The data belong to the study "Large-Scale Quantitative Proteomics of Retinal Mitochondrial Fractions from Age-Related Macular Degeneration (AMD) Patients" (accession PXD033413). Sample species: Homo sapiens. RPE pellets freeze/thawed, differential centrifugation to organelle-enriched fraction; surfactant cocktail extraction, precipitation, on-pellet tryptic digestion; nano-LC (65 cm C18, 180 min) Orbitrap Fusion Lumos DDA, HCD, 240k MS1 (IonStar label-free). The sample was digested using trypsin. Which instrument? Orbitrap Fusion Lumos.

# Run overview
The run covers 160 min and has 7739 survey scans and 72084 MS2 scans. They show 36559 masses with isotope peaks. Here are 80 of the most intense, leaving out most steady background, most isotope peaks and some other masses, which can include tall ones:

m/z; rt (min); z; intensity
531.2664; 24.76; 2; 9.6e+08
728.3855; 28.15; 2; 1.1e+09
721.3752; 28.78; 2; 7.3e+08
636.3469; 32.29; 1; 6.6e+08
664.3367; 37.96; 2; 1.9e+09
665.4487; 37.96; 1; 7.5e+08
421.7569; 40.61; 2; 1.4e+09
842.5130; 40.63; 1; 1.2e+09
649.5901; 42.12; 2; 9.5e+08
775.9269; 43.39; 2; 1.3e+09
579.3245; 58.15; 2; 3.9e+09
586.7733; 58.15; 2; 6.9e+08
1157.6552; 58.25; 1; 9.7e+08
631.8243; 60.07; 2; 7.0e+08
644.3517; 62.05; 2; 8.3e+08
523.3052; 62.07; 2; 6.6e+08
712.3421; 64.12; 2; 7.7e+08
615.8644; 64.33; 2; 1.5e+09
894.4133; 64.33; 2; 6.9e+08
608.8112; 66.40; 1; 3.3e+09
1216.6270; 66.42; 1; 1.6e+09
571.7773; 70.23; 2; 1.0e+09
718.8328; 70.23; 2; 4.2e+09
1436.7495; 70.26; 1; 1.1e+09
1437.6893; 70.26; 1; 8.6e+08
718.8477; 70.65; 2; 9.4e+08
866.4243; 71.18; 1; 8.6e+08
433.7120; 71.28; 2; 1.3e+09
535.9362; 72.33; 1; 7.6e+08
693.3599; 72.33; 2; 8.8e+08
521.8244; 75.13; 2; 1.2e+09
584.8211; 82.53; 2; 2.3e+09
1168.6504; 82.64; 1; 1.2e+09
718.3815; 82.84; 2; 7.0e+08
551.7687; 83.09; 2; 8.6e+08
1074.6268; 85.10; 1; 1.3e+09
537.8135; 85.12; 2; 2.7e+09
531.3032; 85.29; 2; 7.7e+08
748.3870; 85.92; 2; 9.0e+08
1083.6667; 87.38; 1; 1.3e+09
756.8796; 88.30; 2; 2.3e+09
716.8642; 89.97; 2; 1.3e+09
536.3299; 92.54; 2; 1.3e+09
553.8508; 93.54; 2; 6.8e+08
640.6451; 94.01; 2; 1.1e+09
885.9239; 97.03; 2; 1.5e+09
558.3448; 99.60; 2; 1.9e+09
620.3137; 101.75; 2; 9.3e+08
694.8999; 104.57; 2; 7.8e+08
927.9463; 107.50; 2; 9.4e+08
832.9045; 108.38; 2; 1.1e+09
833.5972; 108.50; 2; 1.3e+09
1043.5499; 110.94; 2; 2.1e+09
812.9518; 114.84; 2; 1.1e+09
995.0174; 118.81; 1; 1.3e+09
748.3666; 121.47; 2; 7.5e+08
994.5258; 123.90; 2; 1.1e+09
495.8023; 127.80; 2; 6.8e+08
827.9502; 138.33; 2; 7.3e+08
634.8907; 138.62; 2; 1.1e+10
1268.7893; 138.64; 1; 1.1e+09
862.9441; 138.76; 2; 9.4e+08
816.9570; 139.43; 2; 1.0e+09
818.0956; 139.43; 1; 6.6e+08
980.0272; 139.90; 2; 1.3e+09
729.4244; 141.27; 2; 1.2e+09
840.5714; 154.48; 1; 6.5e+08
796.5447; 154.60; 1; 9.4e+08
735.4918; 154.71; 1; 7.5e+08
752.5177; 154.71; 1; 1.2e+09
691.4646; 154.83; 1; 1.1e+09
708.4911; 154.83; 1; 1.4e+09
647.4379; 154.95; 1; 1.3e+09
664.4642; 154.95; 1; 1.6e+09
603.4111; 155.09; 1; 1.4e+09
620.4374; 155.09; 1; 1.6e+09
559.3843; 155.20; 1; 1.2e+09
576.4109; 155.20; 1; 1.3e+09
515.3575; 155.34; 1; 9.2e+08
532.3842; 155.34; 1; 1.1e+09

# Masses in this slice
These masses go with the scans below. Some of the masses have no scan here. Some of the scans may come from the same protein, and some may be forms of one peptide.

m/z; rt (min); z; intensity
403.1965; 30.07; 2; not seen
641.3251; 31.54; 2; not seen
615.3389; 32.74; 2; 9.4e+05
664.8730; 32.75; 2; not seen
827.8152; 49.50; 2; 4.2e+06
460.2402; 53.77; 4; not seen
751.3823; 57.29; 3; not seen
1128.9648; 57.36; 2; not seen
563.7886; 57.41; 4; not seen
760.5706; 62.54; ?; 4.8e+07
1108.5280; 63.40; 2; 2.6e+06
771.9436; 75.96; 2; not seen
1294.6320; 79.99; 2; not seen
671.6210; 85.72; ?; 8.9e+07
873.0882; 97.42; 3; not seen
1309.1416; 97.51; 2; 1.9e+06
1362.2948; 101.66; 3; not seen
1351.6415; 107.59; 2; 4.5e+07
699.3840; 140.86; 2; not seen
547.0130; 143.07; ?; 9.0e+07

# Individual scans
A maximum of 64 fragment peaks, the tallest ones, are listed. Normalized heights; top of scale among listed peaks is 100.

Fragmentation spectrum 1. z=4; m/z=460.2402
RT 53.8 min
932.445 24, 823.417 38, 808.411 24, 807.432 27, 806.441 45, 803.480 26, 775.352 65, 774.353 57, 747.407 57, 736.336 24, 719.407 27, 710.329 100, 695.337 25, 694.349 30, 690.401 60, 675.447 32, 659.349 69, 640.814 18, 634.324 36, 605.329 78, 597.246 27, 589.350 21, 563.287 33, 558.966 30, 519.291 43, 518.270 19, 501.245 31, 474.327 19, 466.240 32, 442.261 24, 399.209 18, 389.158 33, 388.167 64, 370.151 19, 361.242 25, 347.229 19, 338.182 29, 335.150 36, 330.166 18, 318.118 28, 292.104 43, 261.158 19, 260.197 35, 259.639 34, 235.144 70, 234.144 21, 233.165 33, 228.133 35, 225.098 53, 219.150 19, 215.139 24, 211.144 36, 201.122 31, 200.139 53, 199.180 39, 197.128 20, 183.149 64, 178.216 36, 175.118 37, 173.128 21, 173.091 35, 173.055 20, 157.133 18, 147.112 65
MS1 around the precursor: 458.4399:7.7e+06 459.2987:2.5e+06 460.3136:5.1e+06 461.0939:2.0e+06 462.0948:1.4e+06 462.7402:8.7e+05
Ions assigned: 147.112 y1; 260.197 y2; 361.242 y3; 474.327 y4; 589.350 y5; 690.401 y6; 803.480 y7; 605.329 y11++; 558.966 y15+++; 388.167 b3; 501.245 b4; 519.291 y9-H2O++; 370.151 b3-H2O; 330.166 internal-LTD; 338.182 internal-SHL; 466.240 internal-SHLQ
Ranking:
1) YSHLQPGDHLTDITLK, probability 0.99
Source protein: Lysine--tRNA ligase (KARS1, Q15046)

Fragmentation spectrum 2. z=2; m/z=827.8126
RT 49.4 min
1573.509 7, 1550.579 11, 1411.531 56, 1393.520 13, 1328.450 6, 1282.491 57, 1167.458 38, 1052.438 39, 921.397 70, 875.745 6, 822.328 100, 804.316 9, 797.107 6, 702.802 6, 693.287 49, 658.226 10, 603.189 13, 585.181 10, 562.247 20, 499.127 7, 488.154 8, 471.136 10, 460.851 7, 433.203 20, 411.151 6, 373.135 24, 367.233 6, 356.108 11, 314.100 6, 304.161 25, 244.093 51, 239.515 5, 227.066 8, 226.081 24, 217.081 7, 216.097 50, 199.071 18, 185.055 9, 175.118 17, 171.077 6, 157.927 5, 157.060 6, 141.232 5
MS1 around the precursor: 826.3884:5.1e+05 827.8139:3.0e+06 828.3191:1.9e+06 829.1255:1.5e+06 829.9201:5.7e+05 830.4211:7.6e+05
Ions assigned: 175.118 y1; 304.161 y2; 433.203 y3; 562.247 y4; 693.287 y5; 822.328 y6; 921.397 y7; 1052.438 y8; 1167.458 y9; 1282.491 y10; 1411.531 y11; 244.093 b2; 373.135 b3; 603.189 b5; 804.316 y6-H2O; 1393.520 y11-H2O; 226.081 b2-H2O; 227.066 b2-NH3; 356.108 b3-NH3; 471.136 b4-NH3; 585.181 b5-H2O; 216.097 a2
Ranking:
1) NEEDDMVEMEEER, probability 0.99
Source protein: Nucleobindin-2 (NUCB2, P80303)

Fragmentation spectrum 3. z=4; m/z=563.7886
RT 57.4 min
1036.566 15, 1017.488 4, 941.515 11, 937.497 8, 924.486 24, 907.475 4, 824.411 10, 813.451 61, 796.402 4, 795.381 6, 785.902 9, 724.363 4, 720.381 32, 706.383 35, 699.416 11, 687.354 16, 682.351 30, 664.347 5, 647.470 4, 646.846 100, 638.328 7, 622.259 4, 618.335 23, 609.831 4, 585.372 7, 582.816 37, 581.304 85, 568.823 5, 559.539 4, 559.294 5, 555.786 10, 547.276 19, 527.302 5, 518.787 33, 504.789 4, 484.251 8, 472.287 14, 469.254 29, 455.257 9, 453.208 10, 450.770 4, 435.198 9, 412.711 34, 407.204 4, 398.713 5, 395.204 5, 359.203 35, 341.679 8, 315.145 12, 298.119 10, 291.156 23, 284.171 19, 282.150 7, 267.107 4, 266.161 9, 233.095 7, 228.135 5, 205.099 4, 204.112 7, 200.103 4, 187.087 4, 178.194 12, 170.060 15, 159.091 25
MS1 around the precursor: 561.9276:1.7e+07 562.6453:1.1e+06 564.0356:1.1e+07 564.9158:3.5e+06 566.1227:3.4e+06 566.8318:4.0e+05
Ions assigned: 284.171 y2; 484.251 y4; 581.304 y5; 291.156 y5++; 682.351 y6; 341.679 y6++; 1017.488 y9; 559.294 b5; 687.354 b6; 824.411 b7; 412.711 b7++; 937.497 b8; 469.254 b8++; 1036.566 b9; 518.787 b9++; 582.816 b10++; 618.335 b11++; 646.846 b12++; 720.381 b13++; 785.902 b14++; 266.161 y2-H2O; 395.204 y3-H2O; 282.150 y5-H2O++; 664.347 y6-H2O; 795.381 y7-H2O; 638.328 b12-NH3++; 559.539 parent-NH3++++; 200.103 internal-AQ; 205.099 internal-MT-CO; 228.135 internal-VQ; 233.095 internal-MT; 267.107 internal-EH; 435.198 internal-PAEH
Ranking:
1) RFPSAQHLVQAGFMTPAEHK, probability 0.99
Source protein: Bestrophin-1 (BEST1, O76090)
Probably mixed in: WQNNLLPSR [z=2] - 315.145 b2; 359.203 y3; 472.287 y4; 585.372 y5; 699.416 y6; 941.515 y8

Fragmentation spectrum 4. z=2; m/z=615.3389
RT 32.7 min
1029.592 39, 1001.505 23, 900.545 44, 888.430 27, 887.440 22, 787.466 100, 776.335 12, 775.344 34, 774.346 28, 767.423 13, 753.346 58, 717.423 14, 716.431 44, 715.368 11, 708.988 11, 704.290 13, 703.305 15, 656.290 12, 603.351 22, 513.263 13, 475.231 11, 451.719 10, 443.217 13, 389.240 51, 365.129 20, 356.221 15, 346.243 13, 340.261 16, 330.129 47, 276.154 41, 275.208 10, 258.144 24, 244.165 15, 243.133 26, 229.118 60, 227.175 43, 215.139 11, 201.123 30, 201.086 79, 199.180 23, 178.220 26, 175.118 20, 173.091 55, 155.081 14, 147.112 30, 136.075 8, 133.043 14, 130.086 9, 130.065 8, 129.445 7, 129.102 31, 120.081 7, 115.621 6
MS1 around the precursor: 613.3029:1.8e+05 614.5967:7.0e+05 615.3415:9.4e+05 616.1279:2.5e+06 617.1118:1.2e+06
Ions assigned: 147.112 y1; 275.208 y2; 346.243 y3; 603.351 y5; 716.431 y6; 787.466 y7; 900.545 y8; 1029.592 y9; 201.086 b2; 330.129 b3; 443.217 b4; 129.102 y1-H2O; 130.086 y1-NH3; 173.091 a2
Ranking:
1) AEELALEQAKK, probability 0.99
Source protein: MICOS complex subunit MIC19 (CHCHD3, Q9NX63)

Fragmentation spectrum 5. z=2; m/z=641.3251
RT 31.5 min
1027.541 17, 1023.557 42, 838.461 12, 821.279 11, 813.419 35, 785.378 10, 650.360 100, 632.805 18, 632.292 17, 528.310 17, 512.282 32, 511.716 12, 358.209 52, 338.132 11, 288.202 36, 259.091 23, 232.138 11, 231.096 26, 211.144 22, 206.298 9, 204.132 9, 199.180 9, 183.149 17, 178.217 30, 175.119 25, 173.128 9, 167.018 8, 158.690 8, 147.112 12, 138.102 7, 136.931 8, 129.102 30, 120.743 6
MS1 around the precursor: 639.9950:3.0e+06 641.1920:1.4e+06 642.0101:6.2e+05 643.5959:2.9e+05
Ions assigned: 175.119 y1; 650.360 y5; 813.419 y6; 1023.557 y8; 512.282 y8++; 259.091 b2; 632.292 b5; 338.132 b3-H2O; 231.096 a2; 632.805 parent-NH3++; 183.149 internal-PL-CO; 211.144 internal-PL
Ranking:
1) EEPLYPSYKR, probability 0.90
Source protein: Anoctamin-10 (ANO10, Q9NW15)

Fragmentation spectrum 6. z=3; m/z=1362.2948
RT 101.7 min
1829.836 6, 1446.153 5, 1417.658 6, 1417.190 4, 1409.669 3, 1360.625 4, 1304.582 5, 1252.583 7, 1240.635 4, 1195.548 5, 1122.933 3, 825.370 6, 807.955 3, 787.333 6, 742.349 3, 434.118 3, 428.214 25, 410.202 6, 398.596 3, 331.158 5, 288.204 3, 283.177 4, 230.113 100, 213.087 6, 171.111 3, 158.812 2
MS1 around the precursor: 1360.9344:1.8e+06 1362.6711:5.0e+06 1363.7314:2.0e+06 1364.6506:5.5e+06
Ions assigned: 230.113 y2; 331.158 y3; 428.214 y4; 742.349 y8; 1195.548 y13; 1252.583 y14; 787.333 b6; 1360.625 b25++; 213.087 y2-NH3; 410.202 y4-H2O; 171.111 internal-LG
Ranking:
1) WQNKDDQGSTVGNGDQHPLGLDEDLLGPGVAEGEGAPTPN, probability 0.60
Source protein: Phosphatidylserine synthase 2 (PTDSS2, Q9BVG9), if the peptide is right

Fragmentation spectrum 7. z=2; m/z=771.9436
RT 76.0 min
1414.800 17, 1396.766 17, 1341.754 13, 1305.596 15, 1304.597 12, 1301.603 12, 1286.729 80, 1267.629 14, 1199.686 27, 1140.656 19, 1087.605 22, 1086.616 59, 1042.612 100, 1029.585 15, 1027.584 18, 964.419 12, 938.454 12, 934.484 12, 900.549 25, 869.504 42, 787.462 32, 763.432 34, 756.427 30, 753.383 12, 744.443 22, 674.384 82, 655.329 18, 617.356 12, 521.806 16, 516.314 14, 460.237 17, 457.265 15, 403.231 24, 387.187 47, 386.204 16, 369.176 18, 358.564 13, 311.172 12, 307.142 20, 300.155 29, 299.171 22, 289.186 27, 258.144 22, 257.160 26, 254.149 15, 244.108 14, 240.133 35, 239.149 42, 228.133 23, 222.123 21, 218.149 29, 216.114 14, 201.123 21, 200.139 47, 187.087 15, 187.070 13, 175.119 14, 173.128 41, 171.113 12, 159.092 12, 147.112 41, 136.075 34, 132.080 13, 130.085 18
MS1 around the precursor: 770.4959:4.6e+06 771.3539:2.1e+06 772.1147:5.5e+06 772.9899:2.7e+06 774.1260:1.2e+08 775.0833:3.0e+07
Ions assigned: 147.112 y1; 218.149 y2; 289.186 y3; 403.231 y4; 516.314 y5; 617.356 y6; 674.384 y7; 787.462 y8; 900.549 y9; 1029.585 y10; 1086.616 y11; 1199.686 y12; 1286.729 y13; 1414.800 y14; 257.160 b2; 756.427 b7; 869.504 b8; 1027.584 b10; 1140.656 b11; 1396.766 b14; 130.085 y1-NH3; 200.139 y2-H2O; 201.123 y2-NH3; 386.204 y4-NH3; 239.149 b2-H2O; 240.133 b2-NH3; 763.432 parent-NH3++; 171.113 internal-LG; 187.070 internal-GE; 228.133 internal-LN; 258.144 internal-SLG; 299.171 internal-LNA; 300.155 internal-LGE; 387.187 internal-SLGE
Ranking:
1) KQSLGELIGTLNAAK, probability 0.99
Source protein: Triosephosphate isomerase (TPI1, P60174)

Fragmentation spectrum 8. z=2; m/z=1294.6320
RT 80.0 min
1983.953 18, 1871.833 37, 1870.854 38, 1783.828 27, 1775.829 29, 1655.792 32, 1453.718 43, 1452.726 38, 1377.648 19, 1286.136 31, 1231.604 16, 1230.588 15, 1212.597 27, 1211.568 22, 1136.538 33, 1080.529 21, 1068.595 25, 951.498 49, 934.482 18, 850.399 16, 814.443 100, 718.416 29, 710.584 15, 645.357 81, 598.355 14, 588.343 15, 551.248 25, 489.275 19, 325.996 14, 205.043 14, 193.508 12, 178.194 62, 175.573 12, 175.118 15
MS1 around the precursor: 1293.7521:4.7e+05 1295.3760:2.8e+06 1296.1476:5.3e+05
Ions assigned: 175.118 y1; 489.275 y4; 588.343 y5; 814.443 y7; 951.498 y8; 1080.529 y9; 1211.568 y10; 1452.726 y13; 1783.828 y16; 1870.854 y17; 1983.953 y18; 1230.588 y22++; 718.416 b6; 934.482 b8; 1136.538 b10; 1286.136 parent-NH3++; 1453.718 y13 iso1
Ranking:
1) KSFELLSESDGALMEHPEVSQVR, probability 0.99
Source protein: Bestrophin-1 (BEST1, O76090)

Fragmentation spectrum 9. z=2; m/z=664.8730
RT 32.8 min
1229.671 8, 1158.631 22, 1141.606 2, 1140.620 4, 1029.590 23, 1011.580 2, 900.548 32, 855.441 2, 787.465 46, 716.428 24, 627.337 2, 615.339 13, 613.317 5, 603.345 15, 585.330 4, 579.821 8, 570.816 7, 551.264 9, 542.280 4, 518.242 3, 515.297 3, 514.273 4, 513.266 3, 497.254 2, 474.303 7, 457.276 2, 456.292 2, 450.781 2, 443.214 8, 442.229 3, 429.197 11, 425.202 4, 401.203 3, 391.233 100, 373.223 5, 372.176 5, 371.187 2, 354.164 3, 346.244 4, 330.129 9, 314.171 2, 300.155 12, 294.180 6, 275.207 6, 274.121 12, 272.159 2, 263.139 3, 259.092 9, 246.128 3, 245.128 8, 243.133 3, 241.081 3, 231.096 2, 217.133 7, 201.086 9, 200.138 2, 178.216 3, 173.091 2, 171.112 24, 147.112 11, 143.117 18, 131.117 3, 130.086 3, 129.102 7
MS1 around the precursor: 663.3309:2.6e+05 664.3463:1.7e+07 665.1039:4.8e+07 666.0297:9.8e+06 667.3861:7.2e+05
Relative to scan 4, this peptide measures about 99.07 Da heavier. Recurring here: scan 4's y1, y2, y3, y5, y6, y7, y8 and y9. Shifted by that mass: scan 4's b2 to 300.155 (b3 here), b3 to 429.197 (b4 here), b4 to 542.280 (b5 here).
Ions assigned: 147.112 y1; 275.207 y2; 346.244 y3; 474.303 y4; 603.345 y5; 716.428 y6; 787.465 y7; 900.548 y8; 450.781 y8++; 1029.590 y9; 515.297 y9++; 1158.631 y10; 579.821 y10++; 1229.671 y11; 615.339 y11++; 171.112 b2; 300.155 b3; 429.197 b4; 542.280 b5; 613.317 b6; 855.441 b8; 129.102 y1-H2O; 130.086 y1-NH3; 456.292 y4-H2O; 457.276 y4-NH3; 585.330 y5-H2O; 1011.580 y9-H2O; 1140.620 y10-H2O; 1141.606 y10-NH3; 570.816 y10-H2O++; 143.117 a2; 272.159 a3; 401.203 a4; 173.091 internal-AE-CO; 200.138 internal-AK; 201.086 internal-AE; 231.096 internal-EE-CO; 241.081 internal-EE-H2O; 243.133 internal-EL; 259.092 internal-EE; 314.171 internal-ELA; 330.129 internal-AEE; 354.164 internal-EEL-H2O; 372.176 internal-EEL; 442.229 internal-ALEQ; 443.214 internal-AEEL
Ranking:
1) VAEELALEQAKK, probability 0.99
Source protein: MICOS complex subunit MIC19 (CHCHD3, Q9NX63)

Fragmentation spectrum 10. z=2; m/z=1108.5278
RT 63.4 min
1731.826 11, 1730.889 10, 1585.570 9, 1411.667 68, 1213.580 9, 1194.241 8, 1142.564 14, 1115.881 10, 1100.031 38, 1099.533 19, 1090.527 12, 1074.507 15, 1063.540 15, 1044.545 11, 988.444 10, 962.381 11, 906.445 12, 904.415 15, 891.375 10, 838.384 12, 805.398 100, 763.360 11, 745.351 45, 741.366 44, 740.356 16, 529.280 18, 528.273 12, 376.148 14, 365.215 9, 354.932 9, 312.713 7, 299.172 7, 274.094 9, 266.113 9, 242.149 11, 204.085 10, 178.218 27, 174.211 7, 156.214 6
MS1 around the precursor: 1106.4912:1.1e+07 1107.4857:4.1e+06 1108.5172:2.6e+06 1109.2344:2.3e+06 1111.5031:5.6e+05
Ions assigned: 805.398 y8; 1074.507 y11; 745.351 y14++; 838.384 y16++; 242.149 b2; 299.172 b3; 1142.564 b10; 1411.667 b13; 1213.580 y12-NH3; 1099.533 parent-H2O++; 1100.031 parent-NH3++
Ranking:
1) LQGLEADC(+57.02)VRGPDGVC(+57.02)LSGGR, probability 0.90
Source protein: Pre-B-cell leukemia transcription factor-interacting protein 1 (PBXIP1, Q96AQ6)

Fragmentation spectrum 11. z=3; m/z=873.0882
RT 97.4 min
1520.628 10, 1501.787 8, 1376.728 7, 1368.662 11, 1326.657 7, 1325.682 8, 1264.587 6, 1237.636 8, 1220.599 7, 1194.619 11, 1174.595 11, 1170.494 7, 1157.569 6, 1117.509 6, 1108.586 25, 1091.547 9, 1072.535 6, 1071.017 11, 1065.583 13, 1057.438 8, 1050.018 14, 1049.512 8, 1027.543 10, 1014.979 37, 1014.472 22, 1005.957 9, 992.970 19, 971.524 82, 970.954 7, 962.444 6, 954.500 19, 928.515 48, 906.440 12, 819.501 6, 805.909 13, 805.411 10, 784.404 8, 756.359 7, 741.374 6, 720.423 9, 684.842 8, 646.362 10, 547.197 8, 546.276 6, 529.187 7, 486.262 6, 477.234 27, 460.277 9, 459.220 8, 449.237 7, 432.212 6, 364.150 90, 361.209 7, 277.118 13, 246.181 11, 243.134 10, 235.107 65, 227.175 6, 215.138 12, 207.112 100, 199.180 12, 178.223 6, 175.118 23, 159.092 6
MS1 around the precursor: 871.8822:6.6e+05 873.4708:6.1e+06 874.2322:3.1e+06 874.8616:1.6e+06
Ions assigned: 175.118 y1; 646.362 y5; 971.524 y8; 486.262 y8++; 1108.586 y9; 1237.636 y10; 1368.662 y11; 684.842 y11++; 741.374 y12++; 805.411 y14++; 906.440 y16++; 970.954 y17++; 1014.472 y18++; 1071.017 y19++; 235.107 b2; 364.150 b3; 477.234 b4; 954.500 y8-NH3; 1091.547 y9-NH3; 546.276 y9-NH3++; 1220.599 y10-NH3; 962.444 y17-NH3++; 1005.957 y18-NH3++; 459.220 b4-H2O; 207.112 a2; 449.237 a4; 199.180 internal-LL-CO; 215.138 internal-EL-CO; 227.175 internal-LL; 243.134 internal-EL; 277.118 internal-FE; 805.909 y14++ iso1; 1014.979 y18++ iso1
Ranking:
1) SFELLSESDGALMEHPEVSQVR(+0.98)R, probability 0.70
2) SFELLSESDGALMEHPEVSQ(+0.98)VRR, probability 0.25
Localization is not certain.
Source protein: Bestrophin-1 (BEST1, O76090)

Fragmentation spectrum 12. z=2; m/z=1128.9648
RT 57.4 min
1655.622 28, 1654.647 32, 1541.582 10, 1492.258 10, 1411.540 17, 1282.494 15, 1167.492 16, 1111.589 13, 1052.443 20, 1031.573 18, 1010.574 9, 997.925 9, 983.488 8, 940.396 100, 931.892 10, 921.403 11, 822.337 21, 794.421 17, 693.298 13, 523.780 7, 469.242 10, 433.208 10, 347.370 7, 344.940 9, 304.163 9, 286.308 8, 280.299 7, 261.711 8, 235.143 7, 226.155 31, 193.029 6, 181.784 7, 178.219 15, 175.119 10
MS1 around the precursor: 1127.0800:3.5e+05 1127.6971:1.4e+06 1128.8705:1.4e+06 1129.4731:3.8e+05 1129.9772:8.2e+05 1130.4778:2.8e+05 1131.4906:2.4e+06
Compared with scan 2, this peptide measures about 602.30 Da heavier. Recurring here: scan 2's y2, y3, y5, y6, y7, y8, y10 and y11.
Ions assigned: 175.119 y1; 304.163 y2; 433.208 y3; 693.298 y5; 822.337 y6; 921.403 y7; 1052.443 y8; 1167.492 y9; 1282.494 y10; 1411.540 y11; 1654.647 y13; 940.396 y15++; 997.925 y16++; 931.892 y15-NH3++; 235.143 a2; 226.155 internal-PK; 469.242 internal-PKNE
Ranking:
1) VYDPKNEEDDMVEMEEER, probability 0.99
Source protein: Nucleobindin-2 (NUCB2, P80303)

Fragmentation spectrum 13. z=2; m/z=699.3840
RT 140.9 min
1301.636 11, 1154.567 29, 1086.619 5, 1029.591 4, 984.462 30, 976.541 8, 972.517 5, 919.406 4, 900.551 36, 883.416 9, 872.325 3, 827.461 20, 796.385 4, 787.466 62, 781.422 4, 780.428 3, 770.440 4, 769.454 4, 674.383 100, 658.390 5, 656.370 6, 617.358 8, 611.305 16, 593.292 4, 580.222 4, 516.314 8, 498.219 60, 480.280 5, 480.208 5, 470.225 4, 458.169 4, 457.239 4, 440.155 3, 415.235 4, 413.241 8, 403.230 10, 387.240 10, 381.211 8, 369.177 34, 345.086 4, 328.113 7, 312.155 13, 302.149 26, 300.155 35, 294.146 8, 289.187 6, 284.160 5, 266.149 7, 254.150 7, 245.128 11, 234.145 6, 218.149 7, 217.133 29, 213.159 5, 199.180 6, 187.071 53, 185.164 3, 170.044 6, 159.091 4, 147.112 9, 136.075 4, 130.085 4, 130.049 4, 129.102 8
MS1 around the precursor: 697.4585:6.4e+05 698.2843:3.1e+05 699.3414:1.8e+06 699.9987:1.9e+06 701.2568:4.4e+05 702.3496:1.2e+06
Against scan 7, the neutral mass is about 145.12 Da lighter. Recurring here: that scan's y4, y5, y6, y7, y8, y9, y10 and y11. Moved by the same mass: scan 7's b7 to 611.305 (b6 here).
Ions assigned: 147.112 y1; 218.149 y2; 289.187 y3; 403.230 y4; 516.314 y5; 617.358 y6; 674.383 y7; 787.466 y8; 900.551 y9; 1029.591 y10; 1086.619 y11; 312.155 b3; 369.177 b4; 498.219 b5; 611.305 b6; 129.102 y1-H2O; 130.085 y1-NH3; 656.370 y7-H2O; 769.454 y8-H2O; 770.440 y8-NH3; 294.146 b3-H2O; 480.208 b5-H2O; 593.292 b6-H2O; 284.160 a3; 470.225 a5; 187.071 internal-GE; 300.155 internal-LGE; 413.241 internal-LGEL
Ranking:
1) (-17.03)-QSLGELIGTLNAAK, probability 0.99
Source protein: Triosephosphate isomerase (TPI1, P60174)

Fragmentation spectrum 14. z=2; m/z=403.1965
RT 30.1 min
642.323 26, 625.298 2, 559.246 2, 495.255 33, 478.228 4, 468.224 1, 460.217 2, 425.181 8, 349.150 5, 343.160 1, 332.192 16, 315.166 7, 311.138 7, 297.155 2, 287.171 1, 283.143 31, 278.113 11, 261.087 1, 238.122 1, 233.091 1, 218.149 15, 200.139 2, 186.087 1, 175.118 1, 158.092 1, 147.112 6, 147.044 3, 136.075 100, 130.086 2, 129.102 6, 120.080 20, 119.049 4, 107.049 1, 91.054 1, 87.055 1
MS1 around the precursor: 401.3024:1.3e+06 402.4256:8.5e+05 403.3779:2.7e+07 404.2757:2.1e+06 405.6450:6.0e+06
Ions assigned: -
Ranking: no peptide assigned

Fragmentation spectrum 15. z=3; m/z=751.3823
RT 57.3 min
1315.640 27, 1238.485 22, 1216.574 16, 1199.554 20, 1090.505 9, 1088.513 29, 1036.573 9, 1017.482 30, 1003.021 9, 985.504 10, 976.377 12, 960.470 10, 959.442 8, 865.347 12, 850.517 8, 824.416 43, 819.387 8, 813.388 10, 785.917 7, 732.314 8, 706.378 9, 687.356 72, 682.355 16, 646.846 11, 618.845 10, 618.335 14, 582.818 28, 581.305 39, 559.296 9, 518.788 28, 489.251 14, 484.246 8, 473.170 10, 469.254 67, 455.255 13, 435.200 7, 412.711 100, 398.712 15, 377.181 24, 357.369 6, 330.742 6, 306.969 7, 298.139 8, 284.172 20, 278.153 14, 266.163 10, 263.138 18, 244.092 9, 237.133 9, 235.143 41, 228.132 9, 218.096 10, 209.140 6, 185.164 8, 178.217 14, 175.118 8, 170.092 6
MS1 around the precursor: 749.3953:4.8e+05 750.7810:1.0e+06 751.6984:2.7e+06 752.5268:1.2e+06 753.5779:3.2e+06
The same neutral mass as scan 3, in a different charge state and at about the same time. Shared peaks include that scan's b10++, b11++, b12++, y2, y4, y5, y6 and y9.
Ions assigned: 284.172 y2; 484.246 y4; 581.305 y5; 682.355 y6; 813.388 y7; 960.470 y8; 1017.482 y9; 1088.513 y10; 1216.574 y11; 1315.640 y12; 559.296 b5; 687.356 b6; 824.416 b7; 412.711 b7++; 469.254 b8++; 1036.573 b9; 518.788 b9++; 582.818 b10++; 618.335 b11++; 646.846 b12++; 266.163 y2-H2O; 1199.554 y11-NH3; 228.132 internal-VQ; 298.139 internal-PAE; 435.200 internal-PAEH
Ranking:
1) RFPSAQHLVQAGFMTPAEHK, probability 0.99
Source protein: Bestrophin-1 (BEST1, O76090)

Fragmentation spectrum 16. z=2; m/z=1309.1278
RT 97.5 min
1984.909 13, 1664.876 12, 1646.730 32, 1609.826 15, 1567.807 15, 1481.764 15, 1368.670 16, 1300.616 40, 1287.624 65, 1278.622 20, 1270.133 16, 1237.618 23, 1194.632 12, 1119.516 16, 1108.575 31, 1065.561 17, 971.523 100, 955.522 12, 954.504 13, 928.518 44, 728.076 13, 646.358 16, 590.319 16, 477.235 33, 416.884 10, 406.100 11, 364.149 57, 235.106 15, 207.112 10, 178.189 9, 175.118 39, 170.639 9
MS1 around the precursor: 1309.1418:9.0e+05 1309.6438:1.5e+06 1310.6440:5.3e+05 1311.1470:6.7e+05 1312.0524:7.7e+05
Ions assigned: 175.118 y1; 646.358 y5; 971.523 y8; 1108.575 y9; 1237.618 y10; 1368.670 y11; 1481.764 y12; 1609.826 y14; 235.106 b2; 364.149 b3; 477.235 b4; 590.319 b5; 1646.730 b15; 954.504 y8-NH3; 207.112 a2; 1300.616 parent-NH3++
Ranking:
1) SFELLSESDGALMEHPEVSQVR(+0.98)R, probability 0.95
Source protein: Bestrophin-1 (BEST1, O76090)

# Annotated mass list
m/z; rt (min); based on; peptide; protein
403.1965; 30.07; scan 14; unassigned; -
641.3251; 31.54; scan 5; EEPLYPSYKR; ANO10
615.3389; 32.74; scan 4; AEELALEQAKK; CHCHD3
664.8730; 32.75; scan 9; VAEELALEQAKK; CHCHD3
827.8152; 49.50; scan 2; NEEDDMVEMEEER; NUCB2
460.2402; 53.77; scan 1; YSHLQPGDHLTDITLK; KARS1
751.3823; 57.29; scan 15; RFPSAQHLVQAGFMTPAEHK; BEST1
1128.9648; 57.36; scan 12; VYDPKNEEDDMVEMEEER; NUCB2
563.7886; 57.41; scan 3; RFPSAQHLVQAGFMTPAEHK; BEST1
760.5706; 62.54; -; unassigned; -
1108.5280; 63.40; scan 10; LQGLEADC(+57.02)VRGPDGVC(+57.02)LSGGR; PBXIP1
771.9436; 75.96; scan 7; KQSLGELIGTLNAAK; TPI1
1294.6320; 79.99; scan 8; KSFELLSESDGALMEHPEVSQVR; BEST1
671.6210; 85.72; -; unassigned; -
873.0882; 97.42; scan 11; SFELLSESDGALMEHPEVSQVR(+0.98)R (site uncertain); BEST1
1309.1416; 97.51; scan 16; SFELLSESDGALMEHPEVSQVR(+0.98)R; BEST1
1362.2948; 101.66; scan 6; WQNKDDQGSTVGNGDQHPLGLDEDLLGPGVAEGEGAPTPN (uncertain); PTDSS2, if the peptide is right
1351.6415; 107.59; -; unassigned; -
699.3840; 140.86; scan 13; (-17.03)-QSLGELIGTLNAAK; TPI1
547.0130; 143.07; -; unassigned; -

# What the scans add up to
- Scans 2 and 12: 2 peptides of Nucleobindin-2 (NUCB2, P80303). These scans cover residues 277-294 of its 420 residues.
- Scans 3, 8, 11, 15 and 16: 3 peptides of Bestrophin-1 (BEST1, O76090). These scans cover residues 150-169 and 511-534 of its 585 residues.
- Scans 4 and 9: 2 peptides of MICOS complex subunit MIC19 (CHCHD3, Q9NX63). These scans cover residues 66-77 of its 227 residues.
- Scans 7 and 13: 2 peptides of Triosephosphate isomerase (TPI1, P60174). These scans cover residues 19-33 of its 249 residues.